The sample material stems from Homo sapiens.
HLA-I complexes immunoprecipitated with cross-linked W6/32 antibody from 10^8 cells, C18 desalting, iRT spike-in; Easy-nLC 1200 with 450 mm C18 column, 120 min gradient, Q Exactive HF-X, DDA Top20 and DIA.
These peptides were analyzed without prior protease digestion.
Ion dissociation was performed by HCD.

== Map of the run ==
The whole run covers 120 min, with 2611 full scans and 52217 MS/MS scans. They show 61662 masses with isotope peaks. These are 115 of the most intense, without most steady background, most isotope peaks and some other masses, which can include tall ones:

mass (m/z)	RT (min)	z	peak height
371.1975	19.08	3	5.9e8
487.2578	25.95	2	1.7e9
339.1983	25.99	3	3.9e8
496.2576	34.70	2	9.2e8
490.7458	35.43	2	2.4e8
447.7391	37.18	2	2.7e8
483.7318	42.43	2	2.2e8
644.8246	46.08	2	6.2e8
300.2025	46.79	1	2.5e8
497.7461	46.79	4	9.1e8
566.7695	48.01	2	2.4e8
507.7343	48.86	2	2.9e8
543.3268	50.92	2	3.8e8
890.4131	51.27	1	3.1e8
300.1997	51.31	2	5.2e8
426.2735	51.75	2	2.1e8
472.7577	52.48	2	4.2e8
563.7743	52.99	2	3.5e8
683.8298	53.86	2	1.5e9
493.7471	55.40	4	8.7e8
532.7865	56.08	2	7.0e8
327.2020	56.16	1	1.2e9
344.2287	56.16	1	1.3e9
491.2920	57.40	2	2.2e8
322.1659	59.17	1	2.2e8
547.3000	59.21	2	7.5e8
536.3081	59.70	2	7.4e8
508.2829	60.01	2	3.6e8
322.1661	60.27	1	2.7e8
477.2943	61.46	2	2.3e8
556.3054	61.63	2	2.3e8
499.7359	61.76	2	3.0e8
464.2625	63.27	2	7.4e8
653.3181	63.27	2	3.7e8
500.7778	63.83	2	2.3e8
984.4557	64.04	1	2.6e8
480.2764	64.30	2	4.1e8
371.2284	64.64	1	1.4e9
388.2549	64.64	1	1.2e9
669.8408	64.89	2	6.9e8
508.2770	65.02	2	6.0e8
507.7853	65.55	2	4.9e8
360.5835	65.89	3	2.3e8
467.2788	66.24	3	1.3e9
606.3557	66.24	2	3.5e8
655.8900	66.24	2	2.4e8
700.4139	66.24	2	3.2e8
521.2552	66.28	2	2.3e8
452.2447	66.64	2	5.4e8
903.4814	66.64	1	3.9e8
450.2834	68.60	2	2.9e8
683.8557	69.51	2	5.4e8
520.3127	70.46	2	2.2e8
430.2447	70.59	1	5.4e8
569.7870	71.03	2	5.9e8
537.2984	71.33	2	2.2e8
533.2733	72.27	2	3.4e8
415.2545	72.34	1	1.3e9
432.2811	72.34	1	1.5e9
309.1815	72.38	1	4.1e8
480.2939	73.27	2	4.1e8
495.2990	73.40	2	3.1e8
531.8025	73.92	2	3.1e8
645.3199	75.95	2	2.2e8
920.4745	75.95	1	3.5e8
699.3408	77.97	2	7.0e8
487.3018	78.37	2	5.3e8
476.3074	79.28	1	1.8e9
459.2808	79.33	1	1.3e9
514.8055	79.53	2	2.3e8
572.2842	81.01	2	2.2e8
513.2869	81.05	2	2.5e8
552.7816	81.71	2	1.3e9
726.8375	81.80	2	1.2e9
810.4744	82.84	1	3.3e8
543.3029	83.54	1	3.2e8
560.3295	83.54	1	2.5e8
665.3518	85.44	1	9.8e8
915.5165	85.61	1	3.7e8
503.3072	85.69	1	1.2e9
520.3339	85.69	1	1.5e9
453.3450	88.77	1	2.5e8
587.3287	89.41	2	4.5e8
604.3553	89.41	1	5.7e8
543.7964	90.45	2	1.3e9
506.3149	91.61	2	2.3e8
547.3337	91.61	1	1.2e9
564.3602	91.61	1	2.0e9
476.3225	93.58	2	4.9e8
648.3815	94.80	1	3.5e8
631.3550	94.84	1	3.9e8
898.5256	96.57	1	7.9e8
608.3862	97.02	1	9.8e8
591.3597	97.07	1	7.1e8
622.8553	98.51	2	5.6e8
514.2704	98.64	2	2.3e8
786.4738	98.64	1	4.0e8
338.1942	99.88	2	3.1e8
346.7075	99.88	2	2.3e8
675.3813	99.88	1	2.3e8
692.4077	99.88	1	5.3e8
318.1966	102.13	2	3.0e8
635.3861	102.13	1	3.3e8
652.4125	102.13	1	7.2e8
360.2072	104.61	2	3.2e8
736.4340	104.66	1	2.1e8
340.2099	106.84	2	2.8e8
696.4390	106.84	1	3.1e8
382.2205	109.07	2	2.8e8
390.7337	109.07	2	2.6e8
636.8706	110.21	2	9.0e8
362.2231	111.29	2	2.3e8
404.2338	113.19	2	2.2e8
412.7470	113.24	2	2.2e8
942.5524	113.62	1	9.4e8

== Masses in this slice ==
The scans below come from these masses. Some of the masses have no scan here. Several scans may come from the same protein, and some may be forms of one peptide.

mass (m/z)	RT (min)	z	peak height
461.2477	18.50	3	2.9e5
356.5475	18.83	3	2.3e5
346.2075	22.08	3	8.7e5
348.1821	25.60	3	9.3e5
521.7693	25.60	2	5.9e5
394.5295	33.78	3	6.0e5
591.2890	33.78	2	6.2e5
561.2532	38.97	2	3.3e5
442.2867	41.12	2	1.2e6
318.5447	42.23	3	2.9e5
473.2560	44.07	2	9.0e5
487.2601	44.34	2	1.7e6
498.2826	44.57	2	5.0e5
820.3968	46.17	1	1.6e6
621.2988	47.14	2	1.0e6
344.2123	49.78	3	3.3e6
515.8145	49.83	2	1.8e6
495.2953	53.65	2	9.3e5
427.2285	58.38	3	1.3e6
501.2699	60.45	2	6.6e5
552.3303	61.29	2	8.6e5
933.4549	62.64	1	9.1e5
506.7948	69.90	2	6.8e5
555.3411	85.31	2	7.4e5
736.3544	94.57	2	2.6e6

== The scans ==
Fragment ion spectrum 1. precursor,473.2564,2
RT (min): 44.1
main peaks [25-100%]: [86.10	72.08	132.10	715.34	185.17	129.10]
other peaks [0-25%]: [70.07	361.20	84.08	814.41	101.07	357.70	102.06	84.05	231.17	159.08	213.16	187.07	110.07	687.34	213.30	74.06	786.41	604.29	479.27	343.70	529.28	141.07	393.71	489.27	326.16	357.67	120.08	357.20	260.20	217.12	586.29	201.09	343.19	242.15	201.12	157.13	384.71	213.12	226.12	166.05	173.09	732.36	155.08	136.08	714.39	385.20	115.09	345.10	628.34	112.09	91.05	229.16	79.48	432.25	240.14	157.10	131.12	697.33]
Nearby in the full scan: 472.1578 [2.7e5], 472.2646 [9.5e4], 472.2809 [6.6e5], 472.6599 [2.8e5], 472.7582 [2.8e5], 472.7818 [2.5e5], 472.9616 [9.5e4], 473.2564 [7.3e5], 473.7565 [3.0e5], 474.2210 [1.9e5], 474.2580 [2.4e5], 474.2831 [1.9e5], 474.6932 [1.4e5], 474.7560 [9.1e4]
Annotated peaks:
V immonium 72.08
E-H2O immonium 84.05
L/I immonium 86.10
E immonium 102.06
R-NH3 immonium 112.09
y1 132.10
a2 159.08
b2 187.07
y2-H2O 213.16
y2 231.17
b6 586.29
a7 687.34
b7-H2O 697.33
b7 715.34
a8 786.41
b8 814.41
Plausible peptides:
1. GEVRGSEVL	0.95

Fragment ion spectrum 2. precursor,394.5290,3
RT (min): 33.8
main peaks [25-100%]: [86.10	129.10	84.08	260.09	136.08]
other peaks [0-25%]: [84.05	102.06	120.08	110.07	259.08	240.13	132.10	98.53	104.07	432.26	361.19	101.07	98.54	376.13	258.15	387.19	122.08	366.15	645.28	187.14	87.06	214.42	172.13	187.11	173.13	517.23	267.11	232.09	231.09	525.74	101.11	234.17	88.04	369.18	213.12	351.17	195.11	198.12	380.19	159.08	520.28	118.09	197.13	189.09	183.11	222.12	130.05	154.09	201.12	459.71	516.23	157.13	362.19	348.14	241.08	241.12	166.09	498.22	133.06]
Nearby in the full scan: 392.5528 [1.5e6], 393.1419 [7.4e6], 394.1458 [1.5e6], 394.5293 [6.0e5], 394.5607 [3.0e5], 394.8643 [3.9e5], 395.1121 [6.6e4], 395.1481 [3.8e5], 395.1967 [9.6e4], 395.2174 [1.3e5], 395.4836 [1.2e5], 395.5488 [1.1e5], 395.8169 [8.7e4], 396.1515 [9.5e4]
Annotated peaks:
E-H2O immonium 84.05
K-NH3 immonium 84.08
L/I immonium 86.10
N immonium 87.06
a1 101.11
E immonium 102.06
y1 132.10
Y immonium 136.08
b2-H2O 240.13
b2-NH3 241.12
b2 258.15
b3-H2O 369.18
b3 387.19
b7-H2O^2 459.71
b4-H2O 498.22
b4 516.23
b8-NH3^2 517.23
y4-NH3 520.28
b8^2 525.74
b5 645.28
Plausible peptides:
1. KEEEEKYNL	0.99

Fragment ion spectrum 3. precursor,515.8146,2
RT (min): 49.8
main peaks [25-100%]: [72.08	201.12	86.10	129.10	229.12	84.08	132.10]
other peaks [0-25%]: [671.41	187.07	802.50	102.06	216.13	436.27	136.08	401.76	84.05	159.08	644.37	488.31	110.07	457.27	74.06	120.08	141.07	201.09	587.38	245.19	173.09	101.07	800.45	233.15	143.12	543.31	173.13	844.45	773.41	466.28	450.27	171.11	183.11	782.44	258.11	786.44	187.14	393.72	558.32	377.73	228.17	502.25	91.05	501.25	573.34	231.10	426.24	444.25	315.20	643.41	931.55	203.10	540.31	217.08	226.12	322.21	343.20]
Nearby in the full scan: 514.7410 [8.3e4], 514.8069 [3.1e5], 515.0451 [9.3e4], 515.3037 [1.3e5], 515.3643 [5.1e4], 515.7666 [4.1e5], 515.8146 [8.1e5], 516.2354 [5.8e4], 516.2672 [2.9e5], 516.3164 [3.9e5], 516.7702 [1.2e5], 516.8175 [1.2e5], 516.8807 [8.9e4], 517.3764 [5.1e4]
Annotated peaks:
V immonium 72.08
E-H2O immonium 84.05
K-NH3 immonium 84.08
L/I immonium 86.10
E immonium 102.06
y1 132.10
a2 201.12
int SK 216.13
int ES 217.08
int KV 228.17
b2 229.12
y2 245.19
int SKV 315.20
int VKD 343.20
b7^2 393.72
y7^2 401.76
b4-H2O 426.24
b4 444.25
b8^2 450.27
y8-H2O^2 457.27
y8^2 466.28
y4 488.31
b5 543.31
y5 587.38
a6 643.41
b6 671.41
b7 786.44
y7 802.50
y8 931.55
Plausible peptides:
1. VESKVKDIL	0.99

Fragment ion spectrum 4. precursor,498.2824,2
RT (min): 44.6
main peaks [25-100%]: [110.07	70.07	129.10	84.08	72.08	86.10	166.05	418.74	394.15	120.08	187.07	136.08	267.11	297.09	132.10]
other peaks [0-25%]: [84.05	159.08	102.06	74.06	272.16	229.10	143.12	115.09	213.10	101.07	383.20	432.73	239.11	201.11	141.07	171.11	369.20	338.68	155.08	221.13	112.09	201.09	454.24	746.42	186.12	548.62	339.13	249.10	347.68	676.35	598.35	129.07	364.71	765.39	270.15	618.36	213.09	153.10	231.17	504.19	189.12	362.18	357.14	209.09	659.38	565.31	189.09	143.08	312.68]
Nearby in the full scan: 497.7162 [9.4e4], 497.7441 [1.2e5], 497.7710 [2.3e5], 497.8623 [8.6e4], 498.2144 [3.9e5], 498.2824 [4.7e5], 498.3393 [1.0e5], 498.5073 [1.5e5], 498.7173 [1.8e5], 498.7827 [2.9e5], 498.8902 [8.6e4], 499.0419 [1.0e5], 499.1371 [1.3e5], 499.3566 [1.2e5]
Annotated peaks:
V immonium 72.08
E-H2O immonium 84.05
K-NH3 immonium 84.08
L/I immonium 86.10
E immonium 102.06
H immonium 110.07
y1 132.10
y2 231.17
a2 239.11
b2-H2O 249.10
b2 267.11
b6-H2O^2 338.68
b6^2 347.68
b3-H2O 362.18
b7^2 383.20
b8^2 432.73
b5 565.31
y6-H2O 598.35
b6-H2O 676.35
b7 765.39
Plausible peptides:
1. HELGKEAVL	0.99

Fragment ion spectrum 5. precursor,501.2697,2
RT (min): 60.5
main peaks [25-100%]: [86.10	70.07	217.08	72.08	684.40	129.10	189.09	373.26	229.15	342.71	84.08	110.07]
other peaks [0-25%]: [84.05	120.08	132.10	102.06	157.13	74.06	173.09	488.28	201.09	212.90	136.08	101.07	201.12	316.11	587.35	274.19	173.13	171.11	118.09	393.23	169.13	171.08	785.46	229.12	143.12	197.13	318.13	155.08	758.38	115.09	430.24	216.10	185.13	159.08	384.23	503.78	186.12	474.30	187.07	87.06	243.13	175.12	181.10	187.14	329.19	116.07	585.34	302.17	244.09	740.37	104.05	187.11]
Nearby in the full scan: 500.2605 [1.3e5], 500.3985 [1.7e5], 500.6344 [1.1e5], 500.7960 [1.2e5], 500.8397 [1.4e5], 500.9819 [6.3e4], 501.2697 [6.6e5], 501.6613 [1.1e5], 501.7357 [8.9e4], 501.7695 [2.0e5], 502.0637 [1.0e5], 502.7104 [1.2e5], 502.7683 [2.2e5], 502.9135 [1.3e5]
Annotated peaks:
P immonium 70.07
V immonium 72.08
T immonium 74.06
E-H2O immonium 84.05
E immonium 102.06
y1 118.09
a2 189.09
b2 217.08
y2 274.19
b3 318.13
y6^2 342.71
y3 373.26
y7-H2O^2 384.23
y7^2 393.23
y4 488.28
y5 587.35
y6 684.40
y7 785.46
Plausible peptides:
1. SETPVDVRV	0.99

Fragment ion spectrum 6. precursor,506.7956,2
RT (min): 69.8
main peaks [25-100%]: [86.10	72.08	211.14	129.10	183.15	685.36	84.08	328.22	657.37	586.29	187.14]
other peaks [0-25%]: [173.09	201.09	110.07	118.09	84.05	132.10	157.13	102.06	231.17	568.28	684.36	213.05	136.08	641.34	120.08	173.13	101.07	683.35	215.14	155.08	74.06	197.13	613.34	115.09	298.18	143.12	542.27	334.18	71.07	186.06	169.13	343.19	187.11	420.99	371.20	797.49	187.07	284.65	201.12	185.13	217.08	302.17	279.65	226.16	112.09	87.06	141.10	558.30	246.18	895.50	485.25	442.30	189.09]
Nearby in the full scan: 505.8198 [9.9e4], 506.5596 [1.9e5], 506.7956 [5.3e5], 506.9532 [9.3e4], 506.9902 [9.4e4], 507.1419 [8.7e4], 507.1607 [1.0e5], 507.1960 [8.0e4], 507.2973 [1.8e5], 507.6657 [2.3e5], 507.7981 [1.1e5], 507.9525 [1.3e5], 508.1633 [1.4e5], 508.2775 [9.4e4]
Annotated peaks:
V immonium 72.08
T immonium 74.06
L/I immonium 86.10
N immonium 87.06
R-NH3 immonium 112.09
y1 118.09
y2 231.17
b5-H2O^2 284.65
int TVP 298.18
y3 328.22
b6-H2O^2 334.18
b6^2 343.19
b3 371.20
b4 485.25
a5 558.30
b5-H2O 568.28
b5 586.29
a6 657.37
b6 685.36
b8 895.50
Plausible peptides:
1. RVDNTVPLV	0.95

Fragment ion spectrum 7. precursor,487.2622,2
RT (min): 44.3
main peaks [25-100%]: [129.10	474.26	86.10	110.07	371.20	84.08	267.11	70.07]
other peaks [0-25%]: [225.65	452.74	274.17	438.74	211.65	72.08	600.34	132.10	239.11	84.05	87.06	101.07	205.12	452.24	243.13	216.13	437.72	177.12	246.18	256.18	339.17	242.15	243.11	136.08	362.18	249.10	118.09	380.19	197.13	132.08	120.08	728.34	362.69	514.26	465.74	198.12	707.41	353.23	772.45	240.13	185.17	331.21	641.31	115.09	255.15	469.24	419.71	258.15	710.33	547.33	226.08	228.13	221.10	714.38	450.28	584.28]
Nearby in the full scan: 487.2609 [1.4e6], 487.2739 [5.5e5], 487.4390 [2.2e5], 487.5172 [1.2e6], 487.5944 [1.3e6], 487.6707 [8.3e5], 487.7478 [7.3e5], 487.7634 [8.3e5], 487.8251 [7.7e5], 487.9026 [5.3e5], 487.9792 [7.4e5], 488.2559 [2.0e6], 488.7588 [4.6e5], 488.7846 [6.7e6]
Annotated peaks:
V immonium 72.08
E-H2O immonium 84.05
K-NH3 immonium 84.08
L/I immonium 86.10
H immonium 110.07
y1 118.09
F immonium 120.08
a2 239.11
y2 246.18
b2-H2O 249.10
b2 267.11
b3-H2O 362.18
b3 380.19
b8-H2O^2 419.71
b5 584.28
b6 641.31
y7 707.41
b7-H2O 710.33
b7 728.34
Plausible peptides:
1. HEIGFGSKV	0.99

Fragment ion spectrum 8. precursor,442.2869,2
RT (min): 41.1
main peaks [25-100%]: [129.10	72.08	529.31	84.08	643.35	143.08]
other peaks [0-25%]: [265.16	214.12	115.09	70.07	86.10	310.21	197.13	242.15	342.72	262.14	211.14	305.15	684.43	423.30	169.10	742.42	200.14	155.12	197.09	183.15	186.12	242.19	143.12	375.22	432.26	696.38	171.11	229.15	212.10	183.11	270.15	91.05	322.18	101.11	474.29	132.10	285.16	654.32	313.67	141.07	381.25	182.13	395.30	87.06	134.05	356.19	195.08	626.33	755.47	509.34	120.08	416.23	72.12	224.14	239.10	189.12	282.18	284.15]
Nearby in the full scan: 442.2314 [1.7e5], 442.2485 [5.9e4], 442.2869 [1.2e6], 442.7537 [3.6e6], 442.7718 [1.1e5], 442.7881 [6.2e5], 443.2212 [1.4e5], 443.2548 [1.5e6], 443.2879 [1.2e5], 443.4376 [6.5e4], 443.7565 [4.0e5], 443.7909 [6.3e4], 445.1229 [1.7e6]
Annotated peaks:
P immonium 70.07
V immonium 72.08
K-NH3 immonium 84.08
L/I immonium 86.10
a1 101.11
y1 134.05
b2-H2O 182.13
b2-NH3 183.11
b4-NH3^2 197.13
b2 200.14
y2 262.14
int APL 282.18
int PLV 310.21
y6^2 342.72
y3 375.22
int APLV 381.25
int PLVL 423.30
y4 474.29
b5 509.34
y6 684.43
y7 755.47
Plausible peptides:
1. KAPLVLKD	0.95

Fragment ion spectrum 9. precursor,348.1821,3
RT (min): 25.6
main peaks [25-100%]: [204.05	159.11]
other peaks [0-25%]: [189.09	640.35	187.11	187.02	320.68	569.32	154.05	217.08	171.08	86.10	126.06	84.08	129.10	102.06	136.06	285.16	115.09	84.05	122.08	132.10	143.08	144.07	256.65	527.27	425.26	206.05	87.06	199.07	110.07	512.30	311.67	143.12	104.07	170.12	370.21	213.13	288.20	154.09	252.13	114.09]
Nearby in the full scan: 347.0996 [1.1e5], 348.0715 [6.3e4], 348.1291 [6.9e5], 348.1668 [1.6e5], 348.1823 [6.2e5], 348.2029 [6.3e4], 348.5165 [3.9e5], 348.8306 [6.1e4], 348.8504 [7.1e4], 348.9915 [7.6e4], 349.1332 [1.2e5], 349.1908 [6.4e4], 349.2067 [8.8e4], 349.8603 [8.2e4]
Annotated peaks:
E-H2O immonium 84.05
L/I immonium 86.10
E immonium 102.06
H immonium 110.07
y1-H2O 114.09
y1 132.10
a2 189.09
b2-H2O 199.07
y3^2 213.13
b2 217.08
y4^2 256.65
y5^2 285.16
y2 288.20
y6-H2O^2 311.67
y6^2 320.68
y7^2 370.21
y3 425.26
y4 512.30
y5 569.32
y6 640.35
Plausible peptides:
1. SESVAGSHRL	0.99

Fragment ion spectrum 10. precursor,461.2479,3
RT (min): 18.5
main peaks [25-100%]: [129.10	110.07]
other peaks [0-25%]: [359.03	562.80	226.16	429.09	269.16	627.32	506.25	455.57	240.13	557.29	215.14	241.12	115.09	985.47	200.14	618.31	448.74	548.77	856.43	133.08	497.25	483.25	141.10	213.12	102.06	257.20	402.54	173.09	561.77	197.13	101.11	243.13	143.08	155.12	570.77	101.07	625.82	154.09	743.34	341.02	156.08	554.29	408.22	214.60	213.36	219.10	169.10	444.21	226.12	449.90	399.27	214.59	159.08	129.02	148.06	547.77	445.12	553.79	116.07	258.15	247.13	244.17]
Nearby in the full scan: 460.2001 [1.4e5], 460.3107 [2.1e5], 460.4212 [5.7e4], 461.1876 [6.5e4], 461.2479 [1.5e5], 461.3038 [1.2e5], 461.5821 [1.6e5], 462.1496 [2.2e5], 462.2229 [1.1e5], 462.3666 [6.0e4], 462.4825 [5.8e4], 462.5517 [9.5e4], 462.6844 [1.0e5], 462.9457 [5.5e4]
Annotated peaks: -
Plausible peptides: not identified

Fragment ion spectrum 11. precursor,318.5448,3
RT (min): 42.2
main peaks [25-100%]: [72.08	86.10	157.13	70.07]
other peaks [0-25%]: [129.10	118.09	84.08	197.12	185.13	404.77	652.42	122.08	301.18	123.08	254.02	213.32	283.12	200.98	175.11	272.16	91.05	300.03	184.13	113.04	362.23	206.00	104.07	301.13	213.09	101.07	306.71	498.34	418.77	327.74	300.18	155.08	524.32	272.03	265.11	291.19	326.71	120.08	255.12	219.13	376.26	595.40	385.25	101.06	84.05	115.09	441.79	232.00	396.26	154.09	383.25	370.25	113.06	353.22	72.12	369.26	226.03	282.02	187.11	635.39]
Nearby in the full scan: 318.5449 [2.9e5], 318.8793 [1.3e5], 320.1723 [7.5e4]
Annotated peaks:
P immonium 70.07
V immonium 72.08
Q-NH3 immonium 84.05
K-NH3 immonium 84.08
L/I immonium 86.10
Q immonium 101.07
y1 118.09
int PG 155.08
a2 157.13
y2 175.11
b2 185.13
y3 272.16
int KQL 370.25
y4 385.25
b8^2 418.77
y8^2 441.79
int LKKQ 498.34
Plausible peptides:
1. ALKKQLPGV	0.98

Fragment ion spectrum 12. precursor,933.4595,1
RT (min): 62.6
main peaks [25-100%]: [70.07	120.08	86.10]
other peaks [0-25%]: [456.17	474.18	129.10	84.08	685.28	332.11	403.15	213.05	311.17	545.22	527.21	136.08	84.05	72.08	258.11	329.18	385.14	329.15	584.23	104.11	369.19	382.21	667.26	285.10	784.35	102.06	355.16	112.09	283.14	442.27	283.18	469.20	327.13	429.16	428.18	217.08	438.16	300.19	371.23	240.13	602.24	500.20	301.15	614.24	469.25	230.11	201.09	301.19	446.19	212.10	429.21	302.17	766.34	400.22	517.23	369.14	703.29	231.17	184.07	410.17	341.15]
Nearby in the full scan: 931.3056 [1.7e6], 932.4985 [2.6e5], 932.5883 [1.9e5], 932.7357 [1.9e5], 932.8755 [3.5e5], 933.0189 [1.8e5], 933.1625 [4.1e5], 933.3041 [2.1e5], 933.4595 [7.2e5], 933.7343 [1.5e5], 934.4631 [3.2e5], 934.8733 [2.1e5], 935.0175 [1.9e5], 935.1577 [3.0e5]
Annotated peaks:
V immonium 72.08
E-H2O immonium 84.05
L/I immonium 86.10
E immonium 102.06
int AGT-H2O 212.10
b2 217.08
int AGT 230.11
y2 231.17
int DAA 258.11
int AAGT 301.15
int DAAA 329.15
int AGTV 329.18
b3 332.11
y4-H2O 371.23
b4 403.15
y5-H2O 442.27
a5 446.19
b5-H2O 456.17
b5 474.18
a6 517.23
b6-H2O 527.21
b6 545.22
b7-H2O 584.23
b7 602.24
b8-H2O 685.28
b8 703.29
b9-H2O 784.35
Plausible peptides:
1. SEDAAAGTVL	0.98

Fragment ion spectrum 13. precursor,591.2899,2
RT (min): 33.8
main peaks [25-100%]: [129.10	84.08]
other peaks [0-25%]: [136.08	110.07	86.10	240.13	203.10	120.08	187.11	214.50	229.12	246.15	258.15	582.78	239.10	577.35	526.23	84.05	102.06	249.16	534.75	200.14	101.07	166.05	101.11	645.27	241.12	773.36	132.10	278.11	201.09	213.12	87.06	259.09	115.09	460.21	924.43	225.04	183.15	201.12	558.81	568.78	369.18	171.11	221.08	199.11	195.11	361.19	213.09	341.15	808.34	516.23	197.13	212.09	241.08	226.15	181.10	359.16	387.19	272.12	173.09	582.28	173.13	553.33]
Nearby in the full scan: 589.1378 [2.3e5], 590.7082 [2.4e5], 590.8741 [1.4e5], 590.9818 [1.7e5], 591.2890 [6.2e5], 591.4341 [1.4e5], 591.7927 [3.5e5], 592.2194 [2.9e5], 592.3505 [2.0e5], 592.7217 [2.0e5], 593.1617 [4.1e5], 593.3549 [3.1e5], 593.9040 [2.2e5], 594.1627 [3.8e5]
Same neutral mass as scan 2, in a different charge state and at about the same time. Recurring here: scan 2's b2, b3, b4, b5 and y1.
Annotated peaks:
E-H2O immonium 84.05
K-NH3 immonium 84.08
L/I immonium 86.10
N immonium 87.06
a1 101.11
E immonium 102.06
y1 132.10
Y immonium 136.08
y2-NH3 229.12
b2-H2O 240.13
b2-NH3 241.12
y2 246.15
b2 258.15
b3-H2O 369.18
b3 387.19
b7-NH3^2 460.21
b4 516.23
p-H2O^2 582.28
p-NH3^2 582.78
b5 645.27
b6 773.36
y7 924.43
Plausible peptides:
1. KEEEEKYNL	0.99

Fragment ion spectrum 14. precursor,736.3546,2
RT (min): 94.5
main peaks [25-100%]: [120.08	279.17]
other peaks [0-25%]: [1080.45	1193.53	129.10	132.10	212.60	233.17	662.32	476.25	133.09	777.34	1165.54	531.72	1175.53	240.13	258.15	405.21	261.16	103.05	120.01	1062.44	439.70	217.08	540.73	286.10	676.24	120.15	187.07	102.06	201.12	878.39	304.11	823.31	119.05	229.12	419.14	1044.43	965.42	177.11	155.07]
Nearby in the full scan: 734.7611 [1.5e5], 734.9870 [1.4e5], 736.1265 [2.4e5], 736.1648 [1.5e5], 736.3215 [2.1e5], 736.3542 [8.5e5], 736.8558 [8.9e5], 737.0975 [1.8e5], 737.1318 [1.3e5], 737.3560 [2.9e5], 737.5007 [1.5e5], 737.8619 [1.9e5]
Annotated peaks:
E immonium 102.06
F immonium 120.08
y1 132.10
int GE 187.07
int DL-CO 201.12
int DT 217.08
int DL 229.12
b2-H2O 240.13
b2 258.15
y2-H2O 261.16
y2 279.17
int DTS-H2O 286.10
int DTS 304.11
b3 405.21
int DTSD 419.14
b8^2 439.70
b4 476.25
b10-H2O^2 531.72
b10^2 540.73
b6 662.32
b7 777.34
b8 878.39
b9 965.42
b10-H2O 1062.44
b10 1080.45
a11 1165.54
b11-H2O 1175.53
b11 1193.53
Plausible peptides:
1. KEFAGEDTSDLFL	0.99

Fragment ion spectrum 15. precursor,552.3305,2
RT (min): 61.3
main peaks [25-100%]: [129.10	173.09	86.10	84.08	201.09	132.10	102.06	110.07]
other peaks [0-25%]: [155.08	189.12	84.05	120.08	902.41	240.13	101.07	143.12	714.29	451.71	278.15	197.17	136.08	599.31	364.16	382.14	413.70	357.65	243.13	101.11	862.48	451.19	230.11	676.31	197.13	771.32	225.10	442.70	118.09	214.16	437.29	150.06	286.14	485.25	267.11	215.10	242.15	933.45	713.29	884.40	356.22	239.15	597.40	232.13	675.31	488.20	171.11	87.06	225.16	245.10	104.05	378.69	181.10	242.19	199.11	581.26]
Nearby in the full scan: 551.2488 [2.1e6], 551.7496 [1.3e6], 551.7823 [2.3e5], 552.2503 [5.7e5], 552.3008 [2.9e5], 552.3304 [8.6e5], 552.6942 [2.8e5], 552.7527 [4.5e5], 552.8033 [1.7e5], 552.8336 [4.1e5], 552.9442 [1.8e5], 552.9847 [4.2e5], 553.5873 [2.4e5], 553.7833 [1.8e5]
Annotated peaks:
E-H2O immonium 84.05
K-NH3 immonium 84.08
L/I immonium 86.10
Q immonium 101.07
a1 101.11
E immonium 102.06
M immonium 104.05
y1 150.06
b2-NH3 225.16
b2 242.19
y2 278.15
b5 597.40
y7 862.48
Plausible peptides:
1. KLLELTQKM	0.90

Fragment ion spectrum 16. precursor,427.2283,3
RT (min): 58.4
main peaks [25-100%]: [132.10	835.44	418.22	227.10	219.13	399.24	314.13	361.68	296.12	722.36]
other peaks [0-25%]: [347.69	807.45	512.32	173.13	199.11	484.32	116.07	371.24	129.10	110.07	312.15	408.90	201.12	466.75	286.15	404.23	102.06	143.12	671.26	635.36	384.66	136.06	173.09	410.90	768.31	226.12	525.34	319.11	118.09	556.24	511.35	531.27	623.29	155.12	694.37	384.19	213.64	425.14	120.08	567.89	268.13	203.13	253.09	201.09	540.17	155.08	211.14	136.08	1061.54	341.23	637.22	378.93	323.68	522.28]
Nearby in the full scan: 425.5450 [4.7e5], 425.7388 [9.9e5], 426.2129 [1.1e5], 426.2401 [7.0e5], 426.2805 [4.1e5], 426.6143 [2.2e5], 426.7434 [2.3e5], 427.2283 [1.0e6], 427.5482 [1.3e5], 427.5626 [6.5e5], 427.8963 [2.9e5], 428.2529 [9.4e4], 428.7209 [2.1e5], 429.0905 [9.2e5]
Annotated peaks:
E immonium 102.06
H immonium 110.07
y1 132.10
a2 173.09
int PE-CO 199.11
b2 201.09
y2-H2O 201.12
int LP 211.14
y2 219.13
int PE 227.10
int RE 286.15
int PES-H2O 296.12
b5^2 312.15
int PES 314.13
b6^2 361.68
b7^2 418.22
b8^2 466.75
int HREV 522.28
b9^2 531.27
b5 623.29
a6 694.37
b6 722.36
a7 807.45
b7 835.44
b9 1061.54
Plausible peptides:
1. AEHREVLPESL	0.99

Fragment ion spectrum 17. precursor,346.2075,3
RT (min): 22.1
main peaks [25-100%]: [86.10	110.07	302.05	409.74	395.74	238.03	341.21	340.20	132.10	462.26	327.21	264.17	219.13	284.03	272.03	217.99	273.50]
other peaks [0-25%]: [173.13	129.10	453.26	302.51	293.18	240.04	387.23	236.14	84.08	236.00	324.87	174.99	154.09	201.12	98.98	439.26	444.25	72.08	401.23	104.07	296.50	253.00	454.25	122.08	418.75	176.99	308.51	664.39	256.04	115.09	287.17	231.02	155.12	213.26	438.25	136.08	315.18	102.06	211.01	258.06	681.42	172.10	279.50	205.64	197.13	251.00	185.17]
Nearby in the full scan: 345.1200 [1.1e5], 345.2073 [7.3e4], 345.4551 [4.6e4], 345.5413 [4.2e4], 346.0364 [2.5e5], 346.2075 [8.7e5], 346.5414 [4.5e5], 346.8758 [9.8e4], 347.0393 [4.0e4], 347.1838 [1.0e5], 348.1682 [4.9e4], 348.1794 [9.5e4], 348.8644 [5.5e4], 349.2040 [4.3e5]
Annotated peaks:
L/I immonium 86.10
H immonium 110.07
y1 132.10
y2-H2O 201.12
y2 219.13
b4^2 236.14
b3 315.18
p-H2O^3 340.20
b6^2 341.21
b7-NH3^2 401.23
b7^2 409.74
b8-H2O^2 444.25
b8^2 453.26
b4-NH3 454.25
b6-NH3 664.39
b6 681.42
Plausible peptides:
1. RSARPLHSL	0.99

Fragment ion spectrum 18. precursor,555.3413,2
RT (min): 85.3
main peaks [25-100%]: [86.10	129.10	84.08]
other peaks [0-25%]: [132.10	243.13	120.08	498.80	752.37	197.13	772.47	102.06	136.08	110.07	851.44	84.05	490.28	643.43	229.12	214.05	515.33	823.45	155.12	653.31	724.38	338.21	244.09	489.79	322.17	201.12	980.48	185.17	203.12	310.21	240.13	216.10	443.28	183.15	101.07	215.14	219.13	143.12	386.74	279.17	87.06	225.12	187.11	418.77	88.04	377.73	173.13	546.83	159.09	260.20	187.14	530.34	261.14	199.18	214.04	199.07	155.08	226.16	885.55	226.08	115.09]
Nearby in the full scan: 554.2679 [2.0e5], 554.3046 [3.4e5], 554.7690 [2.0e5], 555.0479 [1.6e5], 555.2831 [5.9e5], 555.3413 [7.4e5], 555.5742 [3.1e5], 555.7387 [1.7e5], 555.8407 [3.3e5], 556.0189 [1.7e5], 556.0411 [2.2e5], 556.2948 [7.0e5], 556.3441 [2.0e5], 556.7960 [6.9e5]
Annotated peaks:
a1 84.05
K-NH3 immonium 84.08
L/I immonium 86.10
N immonium 87.06
Q immonium 101.07
E immonium 102.06
y1 132.10
a2 197.13
b2 225.12
y2-NH3 229.12
a3 310.21
b3 338.21
y6-H2O^2 377.73
y6^2 386.74
y7^2 443.28
b8^2 489.79
y4 515.33
p-NH3^2 546.83
y5 643.43
y6 772.47
y7 885.55
Plausible peptides:
1. [Gln->pyro-Glu]-QLIEKRLNL	0.99

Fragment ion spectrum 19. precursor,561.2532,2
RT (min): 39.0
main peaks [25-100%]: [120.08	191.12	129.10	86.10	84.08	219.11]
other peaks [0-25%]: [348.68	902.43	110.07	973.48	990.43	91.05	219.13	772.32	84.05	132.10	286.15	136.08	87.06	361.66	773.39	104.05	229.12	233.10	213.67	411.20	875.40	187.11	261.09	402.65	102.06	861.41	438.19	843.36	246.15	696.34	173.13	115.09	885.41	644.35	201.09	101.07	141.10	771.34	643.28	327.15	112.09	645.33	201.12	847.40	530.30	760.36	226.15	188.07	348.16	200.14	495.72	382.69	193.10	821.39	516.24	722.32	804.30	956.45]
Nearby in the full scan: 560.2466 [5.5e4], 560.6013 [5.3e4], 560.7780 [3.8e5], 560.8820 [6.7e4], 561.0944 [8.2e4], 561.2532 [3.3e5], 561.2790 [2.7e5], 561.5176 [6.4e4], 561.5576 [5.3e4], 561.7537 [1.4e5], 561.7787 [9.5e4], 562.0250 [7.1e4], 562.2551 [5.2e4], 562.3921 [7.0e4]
Annotated peaks:
E-H2O immonium 84.05
L/I immonium 86.10
N immonium 87.06
E immonium 102.06
M immonium 104.05
R-NH3 immonium 112.09
y1 132.10
a2 233.10
b2 261.09
y5 530.30
y6 645.33
y7 760.36
y8 861.41
Plausible peptides:
1. METDDAGNRL	0.90
Probable second peptide in the scan: FAEERNQNL (2+), giving b2 219.11, y2 246.15, b3 348.16, y5 644.35, y6 773.39, b7 875.40, y7 902.43, y8 973.48

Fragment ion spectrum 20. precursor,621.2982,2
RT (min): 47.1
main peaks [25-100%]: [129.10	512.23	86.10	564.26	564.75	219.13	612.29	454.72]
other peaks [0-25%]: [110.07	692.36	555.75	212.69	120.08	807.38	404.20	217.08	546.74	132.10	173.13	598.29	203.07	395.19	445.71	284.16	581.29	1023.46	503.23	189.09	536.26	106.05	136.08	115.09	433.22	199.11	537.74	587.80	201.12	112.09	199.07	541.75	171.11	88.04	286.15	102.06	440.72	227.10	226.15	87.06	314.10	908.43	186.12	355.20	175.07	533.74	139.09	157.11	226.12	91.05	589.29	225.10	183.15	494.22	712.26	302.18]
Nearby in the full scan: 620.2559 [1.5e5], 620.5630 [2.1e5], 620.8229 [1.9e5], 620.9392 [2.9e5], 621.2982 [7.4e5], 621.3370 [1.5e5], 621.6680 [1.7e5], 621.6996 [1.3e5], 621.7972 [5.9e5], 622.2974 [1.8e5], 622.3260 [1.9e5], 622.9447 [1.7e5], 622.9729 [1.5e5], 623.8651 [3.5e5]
Annotated peaks:
L/I immonium 86.10
D immonium 88.04
E immonium 102.06
R-NH3 immonium 112.09
F immonium 120.08
y1 132.10
int DS-CO 175.07
int DT-CO 189.09
int DT-H2O 199.07
y2-H2O 201.12
int DS 203.07
int DT 217.08
y2 219.13
b2 286.15
b6-H2O^2 395.19
b6^2 404.20
b3 433.22
b7-H2O^2 445.71
b7^2 454.72
b8-H2O^2 503.23
b8^2 512.23
a4 536.26
b9-H2O^2 546.74
b9^2 555.75
b4 564.26
p-H2O^2 612.29
b5 692.36
b6 807.38
b7 908.43
b8 1023.46
Plausible peptides:
1. REFMKDTDSI	0.99

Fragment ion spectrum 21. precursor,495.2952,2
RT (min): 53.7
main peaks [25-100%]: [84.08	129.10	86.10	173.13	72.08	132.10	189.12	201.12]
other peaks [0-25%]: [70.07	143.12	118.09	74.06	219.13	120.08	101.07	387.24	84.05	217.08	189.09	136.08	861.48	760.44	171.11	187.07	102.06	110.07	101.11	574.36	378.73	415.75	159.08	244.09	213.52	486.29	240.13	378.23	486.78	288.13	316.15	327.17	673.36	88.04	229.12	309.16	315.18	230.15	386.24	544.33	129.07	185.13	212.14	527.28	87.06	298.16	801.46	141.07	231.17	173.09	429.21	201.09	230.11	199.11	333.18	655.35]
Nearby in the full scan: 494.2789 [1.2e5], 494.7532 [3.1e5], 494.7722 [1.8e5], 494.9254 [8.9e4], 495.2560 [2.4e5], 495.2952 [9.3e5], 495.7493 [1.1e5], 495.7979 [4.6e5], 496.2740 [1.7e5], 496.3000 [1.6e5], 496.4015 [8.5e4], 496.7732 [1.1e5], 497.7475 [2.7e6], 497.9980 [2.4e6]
Annotated peaks:
T immonium 74.06
K-NH3 immonium 84.08
L/I immonium 86.10
a1 101.11
y1 132.10
y2-H2O 171.11
y2 189.12
b2-H2O 212.14
b2 230.15
int KGSI 386.24
p-H2O^2 486.29
p-NH3^2 486.78
b4 544.33
y6 574.36
y7 760.44
b7 801.46
y8 861.48
Plausible peptides:
1. KTWKGSIGL	0.99

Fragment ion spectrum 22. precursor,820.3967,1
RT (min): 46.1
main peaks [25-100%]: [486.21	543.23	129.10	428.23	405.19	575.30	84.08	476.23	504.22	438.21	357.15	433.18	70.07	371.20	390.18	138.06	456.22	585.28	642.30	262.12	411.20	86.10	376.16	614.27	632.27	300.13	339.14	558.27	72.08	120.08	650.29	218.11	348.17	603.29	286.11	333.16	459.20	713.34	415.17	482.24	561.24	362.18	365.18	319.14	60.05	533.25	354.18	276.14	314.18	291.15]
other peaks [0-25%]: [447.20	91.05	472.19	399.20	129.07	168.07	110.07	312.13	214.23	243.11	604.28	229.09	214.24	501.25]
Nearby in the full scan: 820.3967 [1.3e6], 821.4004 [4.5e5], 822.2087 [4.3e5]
Annotated peaks:
V immonium 72.08
F immonium 120.08
y3 218.11
y4 365.18
a6 371.20
b6 399.20
a7 428.23
b7-H2O 438.21
b7 456.22
a8 575.30
b8-H2O 585.28
b8 603.29
b9-H2O 642.30
y9 650.29
b10-H2O 713.34
Plausible peptides:
1. VAGGGGGFGAA	0.70
2. FNGAGGGIGA	0.20
3. FNNAGVGAA	0.05
Another sequence also explains some of the peaks.

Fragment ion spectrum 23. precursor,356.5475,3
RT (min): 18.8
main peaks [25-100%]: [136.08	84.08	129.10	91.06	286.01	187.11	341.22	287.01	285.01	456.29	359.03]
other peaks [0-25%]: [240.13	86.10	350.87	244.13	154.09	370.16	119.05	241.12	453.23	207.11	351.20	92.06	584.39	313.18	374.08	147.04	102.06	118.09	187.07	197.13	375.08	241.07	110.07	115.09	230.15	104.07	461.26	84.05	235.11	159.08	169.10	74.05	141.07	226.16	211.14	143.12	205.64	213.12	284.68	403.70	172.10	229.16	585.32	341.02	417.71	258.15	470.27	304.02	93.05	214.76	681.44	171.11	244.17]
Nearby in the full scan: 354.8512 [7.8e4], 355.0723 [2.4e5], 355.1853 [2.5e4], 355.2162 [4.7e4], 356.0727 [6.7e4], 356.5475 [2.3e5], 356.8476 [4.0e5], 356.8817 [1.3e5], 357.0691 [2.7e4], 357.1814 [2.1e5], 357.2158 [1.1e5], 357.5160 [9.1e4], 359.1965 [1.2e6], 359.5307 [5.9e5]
Annotated peaks:
E-H2O immonium 84.05
K-NH3 immonium 84.08
L/I immonium 86.10
E immonium 102.06
y2-H2O 211.14
y2 229.16
a2 230.15
b2-H2O 240.13
b2-NH3 241.12
b2 258.15
y6^2 341.22
p-NH3^3 350.87
b3-NH3 370.16
y4 456.29
y8-H2O^2 461.26
y8^2 470.27
y5 584.39
y6 681.44
Plausible peptides:
1. KEEPKARPL	0.99

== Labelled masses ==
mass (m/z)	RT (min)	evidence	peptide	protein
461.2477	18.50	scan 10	not assigned	-
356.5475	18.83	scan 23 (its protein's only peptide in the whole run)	KEEPKARPL	C9orf78 (rests on one peptide)
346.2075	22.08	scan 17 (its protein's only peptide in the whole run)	RSARPLHSL	CC2D1A (rests on one peptide)
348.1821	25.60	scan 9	SESVAGSHRL	HIPK3
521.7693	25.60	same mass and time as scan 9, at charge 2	SESVAGSHRL	HIPK3
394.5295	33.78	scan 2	KEEEEKYNL	CSPP1
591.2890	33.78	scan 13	KEEEEKYNL	CSPP1
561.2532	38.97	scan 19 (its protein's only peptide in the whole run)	METDDAGNRL	MED31 (rests on one peptide)
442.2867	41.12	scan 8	KAPLVLKD	PARK7
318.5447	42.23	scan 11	ALKKQLPGV	PARP1
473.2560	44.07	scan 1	GEVRGSEVL	SCMH1
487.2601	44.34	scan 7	HEIGFGSKV	PARK7
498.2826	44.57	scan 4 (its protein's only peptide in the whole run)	HELGKEAVL	ZNF75D (rests on one peptide)
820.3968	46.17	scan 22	VAGGGGGFGAA (uncertain)	KRT2 (or a close relative), a contaminant, if the peptide is right
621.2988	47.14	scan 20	REFMKDTDSI	XPO1
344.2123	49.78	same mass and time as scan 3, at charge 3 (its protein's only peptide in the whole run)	VESKVKDIL	FAM98B (rests on one peptide)
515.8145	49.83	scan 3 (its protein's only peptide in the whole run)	VESKVKDIL	FAM98B (rests on one peptide)
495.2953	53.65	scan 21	KTWKGSIGL	AMOTL1
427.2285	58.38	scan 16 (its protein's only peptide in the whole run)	AEHREVLPESL	HAUS6 (rests on one peptide)
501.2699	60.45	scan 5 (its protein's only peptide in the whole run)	SETPVDVRV	APLP2 (rests on one peptide)
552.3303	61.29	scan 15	KLLELTQKM	MIA3
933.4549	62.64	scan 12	SEDAAAGTVL	AMOTL1
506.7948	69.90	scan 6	RVDNTVPLV	HIPK3
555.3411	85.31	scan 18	[Gln->pyro-Glu]-QLIEKRLNL	XPO1
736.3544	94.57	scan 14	KEFAGEDTSDLFL	XPO1

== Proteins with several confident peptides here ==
- Scans 6 and 9: 2 peptides of Homeodomain-interacting protein kinase 3 (HIPK3, Q9H422). These scans cover residues 647-655 and 702-711 of its 1215 residues.
- Scans 7 and 8: 2 peptides of Parkinson disease protein 7 (PARK7, Q99497). These scans cover residues 115-123 and 182-189 of its 189 residues.
- Scans 12 and 21: 2 peptides of Angiomotin-like protein 1 (AMOTL1, Q8IY63). These scans cover residues 90-99 and 823-831 of its 956 residues.
- Scans 14, 18 and 20: 3 peptides of Exportin-1 (XPO1, O14980). These scans cover residues 335-343, 442-451 and 1023-1035 of its 1071 residues.